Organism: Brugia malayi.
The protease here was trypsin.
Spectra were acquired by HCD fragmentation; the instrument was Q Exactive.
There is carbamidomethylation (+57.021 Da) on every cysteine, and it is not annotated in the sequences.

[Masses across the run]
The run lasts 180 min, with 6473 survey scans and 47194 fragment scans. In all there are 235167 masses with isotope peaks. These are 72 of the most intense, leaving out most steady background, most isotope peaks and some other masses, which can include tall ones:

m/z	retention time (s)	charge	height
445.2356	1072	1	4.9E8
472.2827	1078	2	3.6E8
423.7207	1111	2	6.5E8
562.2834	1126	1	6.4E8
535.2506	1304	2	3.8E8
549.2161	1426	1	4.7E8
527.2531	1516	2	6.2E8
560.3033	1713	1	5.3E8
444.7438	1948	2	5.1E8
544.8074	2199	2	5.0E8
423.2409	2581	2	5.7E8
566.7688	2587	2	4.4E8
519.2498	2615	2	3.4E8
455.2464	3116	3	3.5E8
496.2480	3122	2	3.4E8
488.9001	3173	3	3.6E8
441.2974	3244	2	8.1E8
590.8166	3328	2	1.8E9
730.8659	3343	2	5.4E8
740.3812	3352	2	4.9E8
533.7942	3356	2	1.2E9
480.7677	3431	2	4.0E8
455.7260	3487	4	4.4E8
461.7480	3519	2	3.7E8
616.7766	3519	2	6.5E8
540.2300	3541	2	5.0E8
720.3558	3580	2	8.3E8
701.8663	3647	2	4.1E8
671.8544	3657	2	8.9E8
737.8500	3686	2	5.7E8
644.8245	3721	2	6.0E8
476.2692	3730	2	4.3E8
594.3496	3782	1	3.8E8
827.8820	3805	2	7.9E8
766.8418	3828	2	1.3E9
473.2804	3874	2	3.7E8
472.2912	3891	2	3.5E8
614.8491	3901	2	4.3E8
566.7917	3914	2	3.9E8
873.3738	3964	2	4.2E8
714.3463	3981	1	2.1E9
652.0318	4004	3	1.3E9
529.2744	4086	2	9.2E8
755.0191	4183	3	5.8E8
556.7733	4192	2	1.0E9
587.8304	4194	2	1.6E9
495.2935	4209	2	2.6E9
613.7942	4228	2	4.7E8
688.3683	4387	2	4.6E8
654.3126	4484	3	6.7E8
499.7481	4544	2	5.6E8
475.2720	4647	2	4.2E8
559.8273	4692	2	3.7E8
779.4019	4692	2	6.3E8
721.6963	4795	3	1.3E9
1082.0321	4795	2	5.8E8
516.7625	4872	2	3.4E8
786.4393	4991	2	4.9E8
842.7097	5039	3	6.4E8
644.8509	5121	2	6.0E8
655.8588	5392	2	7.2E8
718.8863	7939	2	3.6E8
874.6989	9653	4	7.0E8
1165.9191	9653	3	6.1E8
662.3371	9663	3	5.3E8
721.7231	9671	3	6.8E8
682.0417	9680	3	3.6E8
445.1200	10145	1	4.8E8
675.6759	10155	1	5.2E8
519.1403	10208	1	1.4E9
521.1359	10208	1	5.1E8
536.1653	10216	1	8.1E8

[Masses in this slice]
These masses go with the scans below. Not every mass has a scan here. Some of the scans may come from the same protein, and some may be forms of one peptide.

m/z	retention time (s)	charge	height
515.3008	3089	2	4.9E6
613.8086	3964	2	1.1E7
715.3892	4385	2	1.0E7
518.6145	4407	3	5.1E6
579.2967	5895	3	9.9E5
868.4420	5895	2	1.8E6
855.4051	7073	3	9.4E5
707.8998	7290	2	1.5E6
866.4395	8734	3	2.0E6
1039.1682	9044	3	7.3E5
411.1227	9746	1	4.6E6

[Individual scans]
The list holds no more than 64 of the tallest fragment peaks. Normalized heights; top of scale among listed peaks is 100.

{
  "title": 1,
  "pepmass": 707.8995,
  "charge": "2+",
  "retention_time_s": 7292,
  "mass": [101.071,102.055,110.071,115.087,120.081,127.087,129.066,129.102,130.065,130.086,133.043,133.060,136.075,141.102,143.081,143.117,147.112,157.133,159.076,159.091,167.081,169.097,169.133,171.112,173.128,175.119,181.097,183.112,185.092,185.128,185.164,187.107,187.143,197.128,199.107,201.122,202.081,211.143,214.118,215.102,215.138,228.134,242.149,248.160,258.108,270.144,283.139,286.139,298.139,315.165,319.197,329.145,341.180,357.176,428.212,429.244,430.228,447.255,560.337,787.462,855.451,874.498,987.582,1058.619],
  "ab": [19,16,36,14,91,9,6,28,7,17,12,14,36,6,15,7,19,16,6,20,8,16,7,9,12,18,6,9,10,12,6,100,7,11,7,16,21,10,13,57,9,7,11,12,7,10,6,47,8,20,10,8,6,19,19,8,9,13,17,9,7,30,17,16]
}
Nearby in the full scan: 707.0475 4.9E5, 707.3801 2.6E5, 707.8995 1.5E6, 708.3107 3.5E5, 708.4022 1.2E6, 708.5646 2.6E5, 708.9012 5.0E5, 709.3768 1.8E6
Assignment: DVAAALSNLIQATK (99%)
Protein: BMA-TLN-1, isoform a (bma-tln-1, A0A0J9Y905)
Annotation: 147.112 y1 +K | 248.160 y2 +T | 319.197 y3 +A | 447.255 y4 +Q | 560.337 y5 +I | 787.462 y7 +NL | 874.498 y8 +S | 987.582 y9 +L | 1058.619 y10 +A | 215.102 b2 +DV | 286.139 b3 +A | 357.176 b4 +A | 428.212 b5 +A | 855.451 b9 | 129.102 y1-H2O | 130.086 y1-NH3 | 429.244 y4-H2O | 430.228 y4-NH3 | 187.107 a2 | 214.118 int(AAA) | 242.149 int(VAA) | 315.165 int(LSN) | 101.071 immonium Q

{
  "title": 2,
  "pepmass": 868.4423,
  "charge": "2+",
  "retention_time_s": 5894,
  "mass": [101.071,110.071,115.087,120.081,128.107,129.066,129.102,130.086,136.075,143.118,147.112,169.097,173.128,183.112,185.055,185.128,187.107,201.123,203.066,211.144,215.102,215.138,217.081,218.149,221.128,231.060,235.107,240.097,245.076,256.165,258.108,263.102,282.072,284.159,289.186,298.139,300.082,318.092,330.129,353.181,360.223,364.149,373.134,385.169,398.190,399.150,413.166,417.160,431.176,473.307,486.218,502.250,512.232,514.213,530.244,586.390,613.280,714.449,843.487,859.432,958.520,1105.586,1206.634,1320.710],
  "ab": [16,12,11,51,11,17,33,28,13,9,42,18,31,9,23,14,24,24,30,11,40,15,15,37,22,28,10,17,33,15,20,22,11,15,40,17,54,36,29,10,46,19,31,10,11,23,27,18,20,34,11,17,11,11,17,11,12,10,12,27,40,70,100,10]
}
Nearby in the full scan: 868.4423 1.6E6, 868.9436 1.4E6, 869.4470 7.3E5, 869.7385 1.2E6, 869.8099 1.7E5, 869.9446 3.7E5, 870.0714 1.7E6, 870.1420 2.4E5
Assignment: VDDSLTFDEQILAAAK (99%)
Protein: BMA-TLN-1, isoform a (bma-tln-1, A0A0J9Y905)
Annotation: 147.112 y1 +K | 218.149 y2 +A | 289.186 y3 +A | 360.223 y4 +A | 473.307 y5 +L | 586.390 y6 +I | 714.449 y7 +Q | 843.487 y8 +E | 958.520 y9 +D | 1105.586 y10 +F | 1206.634 y11 +T | 215.102 b2 +VD | 330.129 b3 +D | 417.160 b4 +S | 530.244 b5 +L | 129.102 y1-H2O | 130.086 y1-NH3 | 201.123 y2-NH3 | 399.150 b4-H2O | 512.232 b5-H2O | 613.280 b6-H2O | 187.107 a2 | 502.250 a5 | 859.432 prec-H2O^2 | 185.055 int(DS-H2O) | 185.128 int(LA) | 203.066 int(DS) | 215.138 int(LT) | 217.081 int(DE-CO) | 231.060 int(DD) | 235.107 int(FD-CO) | 240.097 int(EQ-H2O) | 245.076 int(DE) | 256.165 int(LAA) | 258.108 int(EQ) | 263.102 int(FD) | 300.082 int(DDS-H2O) | 318.092 int(DDS) | 364.149 int(TFD) | 373.134 int(DEQ) | 431.176 int(DDSL) | 486.218 int(DEQI) | 101.071 immonium Q | 120.081 immonium F

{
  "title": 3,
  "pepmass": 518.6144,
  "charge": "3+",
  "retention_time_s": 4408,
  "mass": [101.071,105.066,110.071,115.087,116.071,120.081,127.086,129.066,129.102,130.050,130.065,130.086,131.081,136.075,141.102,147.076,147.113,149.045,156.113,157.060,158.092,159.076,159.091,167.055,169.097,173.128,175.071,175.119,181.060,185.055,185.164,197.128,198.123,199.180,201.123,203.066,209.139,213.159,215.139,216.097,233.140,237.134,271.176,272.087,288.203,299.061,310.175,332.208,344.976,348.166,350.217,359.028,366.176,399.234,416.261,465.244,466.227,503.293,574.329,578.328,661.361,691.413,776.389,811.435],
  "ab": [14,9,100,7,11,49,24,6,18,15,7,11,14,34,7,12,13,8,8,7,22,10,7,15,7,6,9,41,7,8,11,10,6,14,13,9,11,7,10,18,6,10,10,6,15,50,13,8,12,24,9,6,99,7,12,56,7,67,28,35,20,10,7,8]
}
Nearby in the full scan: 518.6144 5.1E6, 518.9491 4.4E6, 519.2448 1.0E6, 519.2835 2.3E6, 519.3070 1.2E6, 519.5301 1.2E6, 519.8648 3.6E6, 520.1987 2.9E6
Assignment: DLHVILSDSASQLR (99%)
Protein: BMA-TLN-1, isoform a (bma-tln-1, A0A0J9Y905)
Annotation: 175.119 y1 +R | 288.203 y2 +L | 416.261 y3 +Q | 503.293 y4 +S | 574.329 y5 +A | 661.361 y6 +S | 776.389 y7 +D | 366.176 b3 +DLH | 465.244 b4 +V | 578.328 b5 +I | 691.413 b6 +L | 158.092 y1-NH3 | 271.176 y2-NH3 | 399.234 y3-NH3 | 348.166 b3-H2O | 201.123 a2 | 131.081 int(SA-CO) | 159.076 int(SA) | 175.071 int(SD-CO) | 185.055 int(SD-H2O) | 185.164 int(VI-CO) | 203.066 int(SD) | 209.139 int(HV-CO) | 213.159 int(VI) | 216.097 int(SQ) | 237.134 int(HV) | 350.217 int(LHV) | 101.071 immonium Q | 110.071 immonium H

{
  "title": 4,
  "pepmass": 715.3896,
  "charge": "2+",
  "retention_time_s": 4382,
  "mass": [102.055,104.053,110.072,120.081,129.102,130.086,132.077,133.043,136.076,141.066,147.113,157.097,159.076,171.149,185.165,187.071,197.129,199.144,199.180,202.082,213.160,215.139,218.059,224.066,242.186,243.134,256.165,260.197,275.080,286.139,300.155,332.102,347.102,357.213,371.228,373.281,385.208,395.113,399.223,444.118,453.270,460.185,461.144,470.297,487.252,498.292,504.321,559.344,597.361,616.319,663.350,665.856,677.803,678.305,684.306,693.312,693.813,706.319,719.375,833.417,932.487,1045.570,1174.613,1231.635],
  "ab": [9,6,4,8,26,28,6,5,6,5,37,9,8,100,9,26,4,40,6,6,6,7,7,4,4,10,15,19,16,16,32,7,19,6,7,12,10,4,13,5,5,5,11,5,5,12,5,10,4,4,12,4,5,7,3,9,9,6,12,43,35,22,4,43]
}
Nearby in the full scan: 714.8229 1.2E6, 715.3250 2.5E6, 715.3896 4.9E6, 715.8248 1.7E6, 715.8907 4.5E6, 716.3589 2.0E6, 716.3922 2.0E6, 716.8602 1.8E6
Assignment: VVGELVNCGELLK (99%)
Protein: BMA-TLN-1, isoform a (bma-tln-1, A0A0J9Y905)
Annotation: 147.113 y1 +K | 260.197 y2 +L | 373.281 y3 +L | 559.344 y5 +GE | 719.375 y6 +C | 833.417 y7 +N | 932.487 y8 +V | 1045.570 y9 +L | 1174.613 y10 +E | 1231.635 y11 +G | 616.319 y11^2 | 665.856 y12^2 +V | 199.144 b2 +VV | 256.165 b3 +G | 385.208 b4 +E | 498.292 b5 +L | 597.361 b6 +V | 129.102 y1-H2O | 130.086 y1-NH3 | 242.186 y2-H2O | 171.149 a2 | 357.213 a4 | 470.297 a5 | 157.097 int(VG) | 159.076 int(GE-CO) | 185.165 int(LV-CO) | 187.071 int(GE) | 213.160 int(LV) | 215.139 int(EL-CO) | 218.059 int(CG) | 243.134 int(EL) | 275.080 int(NC) | 286.139 int(VGE) | 300.155 int(GEL) | 332.102 int(NCG) | 347.102 int(CGE) | 399.223 int(VGEL) | 460.185 int(CGEL) | 461.144 int(NCGE) | 102.055 immonium E | 133.043 immonium C(cam)

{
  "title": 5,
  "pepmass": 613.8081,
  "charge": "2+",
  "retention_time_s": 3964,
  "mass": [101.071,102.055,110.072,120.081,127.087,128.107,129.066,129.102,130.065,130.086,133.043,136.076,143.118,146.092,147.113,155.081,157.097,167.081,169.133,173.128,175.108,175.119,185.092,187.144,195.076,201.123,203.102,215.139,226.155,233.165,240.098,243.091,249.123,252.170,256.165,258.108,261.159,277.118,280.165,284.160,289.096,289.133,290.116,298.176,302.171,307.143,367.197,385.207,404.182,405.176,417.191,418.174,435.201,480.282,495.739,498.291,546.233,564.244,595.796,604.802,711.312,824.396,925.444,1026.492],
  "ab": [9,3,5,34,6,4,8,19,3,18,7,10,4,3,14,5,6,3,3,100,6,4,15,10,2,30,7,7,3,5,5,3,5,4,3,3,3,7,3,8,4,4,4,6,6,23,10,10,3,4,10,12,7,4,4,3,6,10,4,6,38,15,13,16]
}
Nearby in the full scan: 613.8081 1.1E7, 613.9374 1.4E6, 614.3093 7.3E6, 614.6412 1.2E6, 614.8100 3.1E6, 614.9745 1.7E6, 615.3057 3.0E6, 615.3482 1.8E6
Assignment: SLTTIFEQCK (99%)
Protein: BMA-TLN-1, isoform a (bma-tln-1, A0A0J9Y905)
Annotation: 147.113 y1 +K | 307.143 y2 +C | 435.201 y3 +Q | 564.244 y4 +E | 711.312 y5 +F | 824.396 y6 +I | 925.444 y7 +T | 1026.492 y8 +T | 201.123 b2 +SL | 302.171 b3 +T | 129.102 y1-H2O | 130.086 y1-NH3 | 289.133 y2-H2O | 290.116 y2-NH3 | 417.191 y3-H2O | 418.174 y3-NH3 | 546.233 y4-H2O | 284.160 b3-H2O | 385.207 b4-H2O | 498.291 b5-H2O | 173.128 a2 | 604.802 prec-H2O^2 | 175.108 int(TT-CO) | 185.092 int(TT-H2O) | 187.144 int(LT-CO) | 203.102 int(TT) | 215.139 int(LT) | 233.165 int(IF-CO) | 240.098 int(EQ-H2O) | 249.123 int(FE-CO) | 258.108 int(EQ) | 261.159 int(IF) | 277.118 int(FE) | 289.096 int(QC) | 405.176 int(FEQ) | 101.071 immonium Q | 102.055 immonium E | 120.081 immonium F | 133.043 immonium C(cam)

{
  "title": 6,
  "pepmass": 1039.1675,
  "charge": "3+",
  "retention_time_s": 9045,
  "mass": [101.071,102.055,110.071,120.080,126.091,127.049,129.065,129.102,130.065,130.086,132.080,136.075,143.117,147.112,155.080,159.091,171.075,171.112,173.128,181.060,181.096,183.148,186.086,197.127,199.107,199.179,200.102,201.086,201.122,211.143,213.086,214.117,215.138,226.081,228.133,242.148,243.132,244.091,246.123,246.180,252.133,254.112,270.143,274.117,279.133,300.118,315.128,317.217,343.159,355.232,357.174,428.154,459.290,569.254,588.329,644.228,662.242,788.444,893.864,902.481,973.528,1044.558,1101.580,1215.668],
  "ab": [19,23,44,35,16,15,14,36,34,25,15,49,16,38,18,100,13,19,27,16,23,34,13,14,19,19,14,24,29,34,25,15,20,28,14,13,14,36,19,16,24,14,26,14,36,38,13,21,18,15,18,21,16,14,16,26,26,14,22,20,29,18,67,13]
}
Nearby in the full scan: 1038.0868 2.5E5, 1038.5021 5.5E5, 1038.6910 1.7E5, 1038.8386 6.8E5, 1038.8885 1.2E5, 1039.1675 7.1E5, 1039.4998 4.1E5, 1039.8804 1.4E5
Assignment: GDSWTDPSDPTAIAENELIGAANSIEAAAVK isolated at M+2 (80%); alternatively GDSWTDPSDPTAIAEN(deam)ELIGAANSIEAAAVK isolated at M+1 (10%)
A deamidated peptide is hard to tell from a heavier isotope of the unmodified one.
Protein: BMA-TLN-1, isoform a (bma-tln-1, A0A0J9Y905)
Annotation for the leading candidate: 147.112 y1 +K | 246.180 y2 +V | 317.217 y3 +A | 459.290 y5 +AA | 588.329 y6 +E | 788.444 y8 +SI | 902.481 y9 +N | 973.528 y10 +A | 1044.558 y11 +A | 1101.580 y12 +G | 662.242 b6 | 129.102 y1-H2O | 130.086 y1-NH3 | 428.154 b4-H2O | 644.228 b6-H2O | 200.102 int(GAA) | 214.117 int(AAA) | 242.148 int(IGA) | 252.133 int(PTA-H2O) | 270.143 int(PTA) | 300.118 int(DPS) | 315.128 int(AEN) | 343.159 int(EAAA) | 355.232 int(LIGA) | 357.174 int(NEL) | 569.254 int(PSDPTA) | 102.055 immonium E | 159.091 immonium W

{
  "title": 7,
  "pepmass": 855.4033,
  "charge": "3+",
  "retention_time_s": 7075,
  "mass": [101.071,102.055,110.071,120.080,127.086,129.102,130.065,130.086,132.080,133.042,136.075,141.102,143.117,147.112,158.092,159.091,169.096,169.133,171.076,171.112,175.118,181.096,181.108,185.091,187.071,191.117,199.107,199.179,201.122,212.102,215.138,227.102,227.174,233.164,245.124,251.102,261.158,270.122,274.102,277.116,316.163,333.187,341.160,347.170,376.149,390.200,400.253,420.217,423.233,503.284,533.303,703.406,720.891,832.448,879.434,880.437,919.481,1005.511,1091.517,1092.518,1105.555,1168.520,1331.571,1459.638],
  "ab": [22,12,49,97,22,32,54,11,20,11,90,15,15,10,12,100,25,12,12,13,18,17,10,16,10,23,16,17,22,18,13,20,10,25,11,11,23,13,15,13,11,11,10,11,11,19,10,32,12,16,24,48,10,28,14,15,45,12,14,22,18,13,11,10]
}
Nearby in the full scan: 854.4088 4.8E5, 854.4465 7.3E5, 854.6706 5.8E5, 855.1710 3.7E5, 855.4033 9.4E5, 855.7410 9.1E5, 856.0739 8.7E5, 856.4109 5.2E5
Assignment: LEAHPAFATDDYQWSEGLISASR (90%)
Protein: BMA-TLN-1, isoform a (bma-tln-1, A0A0J9Y905)
Annotation: 175.118 y1 +R | 333.187 y3 +AS | 420.217 y4 +S | 533.303 y5 +I | 703.406 y7 +GL | 832.448 y8 +E | 919.481 y9 +S | 1105.555 y10 +W | 1168.520 b11 | 1331.571 b12 +Y | 1459.638 b13 +Q | 158.092 y1-NH3 | 245.124 y2-NH3 | 316.163 y3-NH3 | 215.138 a2 | 141.102 int(PA-CO) | 143.117 int(GL-CO) | 169.096 int(PA) | 171.112 int(GL) | 187.071 int(EG) | 199.179 int(LI-CO) | 201.122 int(IS) | 227.174 int(LI) | 274.102 int(SEG) | 101.071 immonium Q | 102.055 immonium E | 110.071 immonium H | 120.080 immonium F | 136.075 immonium Y | 159.091 immonium W

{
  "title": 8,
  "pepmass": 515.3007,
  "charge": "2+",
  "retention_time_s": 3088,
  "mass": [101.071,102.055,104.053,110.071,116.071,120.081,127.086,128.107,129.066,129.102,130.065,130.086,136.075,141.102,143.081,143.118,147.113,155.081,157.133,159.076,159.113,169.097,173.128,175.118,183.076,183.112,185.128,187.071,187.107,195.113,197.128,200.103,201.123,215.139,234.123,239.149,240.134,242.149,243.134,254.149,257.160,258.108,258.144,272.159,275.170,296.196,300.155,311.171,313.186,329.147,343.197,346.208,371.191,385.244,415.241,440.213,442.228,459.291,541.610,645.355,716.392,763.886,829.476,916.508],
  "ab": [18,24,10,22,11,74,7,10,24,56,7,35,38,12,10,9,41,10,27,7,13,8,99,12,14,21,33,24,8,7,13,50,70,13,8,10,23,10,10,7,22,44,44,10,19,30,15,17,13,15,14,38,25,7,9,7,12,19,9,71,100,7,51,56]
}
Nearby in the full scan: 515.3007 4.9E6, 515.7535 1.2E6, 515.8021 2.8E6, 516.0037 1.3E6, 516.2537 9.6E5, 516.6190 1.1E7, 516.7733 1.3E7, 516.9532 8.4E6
Assignment: ISIAGEIAQK (99%)
Protein: BMA-TLN-1, isoform a (bma-tln-1, A0A0J9Y905)
Annotation: 147.113 y1 +K | 275.170 y2 +Q | 346.208 y3 +A | 459.291 y4 +I | 645.355 y6 +GE | 716.392 y7 +A | 829.476 y8 +I | 415.241 y8^2 | 916.508 y9 +S | 201.123 b2 +IS | 385.244 b4 +IA | 129.102 y1-H2O | 130.086 y1-NH3 | 257.160 y2-H2O | 258.144 y2-NH3 | 183.112 b2-H2O | 296.196 b3-H2O | 173.128 a2 | 129.066 int(AG) | 157.133 int(IA-CO) | 159.076 int(GE-CO) | 185.128 int(IA) | 187.071 int(GE) | 200.103 int(AQ) | 215.139 int(EI-CO) | 242.149 int(IAG) | 243.134 int(EI) | 254.149 int(SIA-H2O) | 258.108 int(AGE) | 272.159 int(SIA) | 300.155 int(GEI) | 313.186 int(IAQ) | 371.191 int(IAGE) | 442.228 int(EIAQ) | 101.071 immonium Q | 102.055 immonium E

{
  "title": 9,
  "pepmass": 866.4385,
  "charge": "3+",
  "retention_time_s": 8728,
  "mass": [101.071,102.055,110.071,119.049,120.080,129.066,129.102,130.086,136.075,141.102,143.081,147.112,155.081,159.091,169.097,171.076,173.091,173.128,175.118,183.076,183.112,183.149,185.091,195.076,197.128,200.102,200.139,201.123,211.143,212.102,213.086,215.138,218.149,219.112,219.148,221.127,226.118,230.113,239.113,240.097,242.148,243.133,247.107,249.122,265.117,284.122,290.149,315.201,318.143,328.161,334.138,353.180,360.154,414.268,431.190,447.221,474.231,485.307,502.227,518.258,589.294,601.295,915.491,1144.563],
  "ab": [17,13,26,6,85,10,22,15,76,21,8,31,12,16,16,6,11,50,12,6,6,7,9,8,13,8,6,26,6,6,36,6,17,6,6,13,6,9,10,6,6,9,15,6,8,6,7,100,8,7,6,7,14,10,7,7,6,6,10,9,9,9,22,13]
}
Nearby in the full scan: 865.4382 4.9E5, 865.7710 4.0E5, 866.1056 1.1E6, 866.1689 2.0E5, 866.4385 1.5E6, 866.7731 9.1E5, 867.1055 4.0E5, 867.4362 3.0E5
Assignment: SLYTAAQQLETFVDNPDFAAVPAK isolated at M+1 (90%)
Protein: BMA-TLN-1, isoform a (bma-tln-1, A0A0J9Y905)
Annotation: 147.112 y1 +K | 218.149 y2 +A | 315.201 y3 +P | 414.268 y4 +V | 485.307 y5 +A | 915.491 y9 | 1144.563 y11 +DN | 201.123 b2 +SL | 129.102 y1-H2O | 130.086 y1-NH3 | 200.139 y2-H2O | 183.112 b2-H2O | 447.221 b4-H2O | 518.258 b5-H2O | 589.294 b6-H2O | 173.128 a2 | 141.102 int(PA-CO) | 143.081 int(AA) | 155.081 int(TA-H2O) | 169.097 int(PA) | 173.091 int(TA) | 185.091 int(PD-CO) | 197.128 int(VP) | 200.102 int(AQ) | 212.102 int(NP) | 213.086 int(PD) | 215.138 int(LE-CO) | 219.112 int(FA) | 221.127 int(TF-CO) | 242.148 int(QL) | 243.133 int(LE) | 247.107 int(YT-H2O) | 249.122 int(TF) | 265.117 int(YT) | 290.149 int(FAA) | 328.161 int(AQQ) | 334.138 int(DFA) | 360.154 int(PDF) | 431.190 int(PDFA) | 502.227 int(PDFAA) | 601.295 int(PDFAAV) | 101.071 immonium Q | 102.055 immonium E | 120.080 immonium F | 136.075 immonium Y

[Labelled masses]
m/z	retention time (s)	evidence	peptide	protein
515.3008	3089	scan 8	ISIAGEIAQK	bma-tln-1
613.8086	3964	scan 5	SLTTIFEQCK	bma-tln-1
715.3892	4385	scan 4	VVGELVNCGELLK	bma-tln-1
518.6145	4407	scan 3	DLHVILSDSASQLR	bma-tln-1
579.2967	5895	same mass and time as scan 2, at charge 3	VDDSLTFDEQILAAAK	bma-tln-1
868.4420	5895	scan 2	VDDSLTFDEQILAAAK	bma-tln-1
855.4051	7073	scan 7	LEAHPAFATDDYQWSEGLISASR	bma-tln-1
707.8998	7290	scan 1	DVAAALSNLIQATK	bma-tln-1
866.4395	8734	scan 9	SLYTAAQQLETFVDNPDFAAVPAK isolated at M+1	bma-tln-1
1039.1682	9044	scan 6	GDSWTDPSDPTAIAENELIGAANSIEAAAVK isolated at M+2 (uncertain)	bma-tln-1
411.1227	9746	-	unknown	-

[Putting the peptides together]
- Scans 1, 2, 3, 4, 5, 6, 7, 8 and 9: 9 peptides of BMA-TLN-1, isoform a (bma-tln-1, A0A0J9Y905). These scans cover residues 1573-1606, 1765-1774, 1798-1811, 2091-2104, 2285-2328, 2340-2355 and 2381-2403 of its 2542 residues.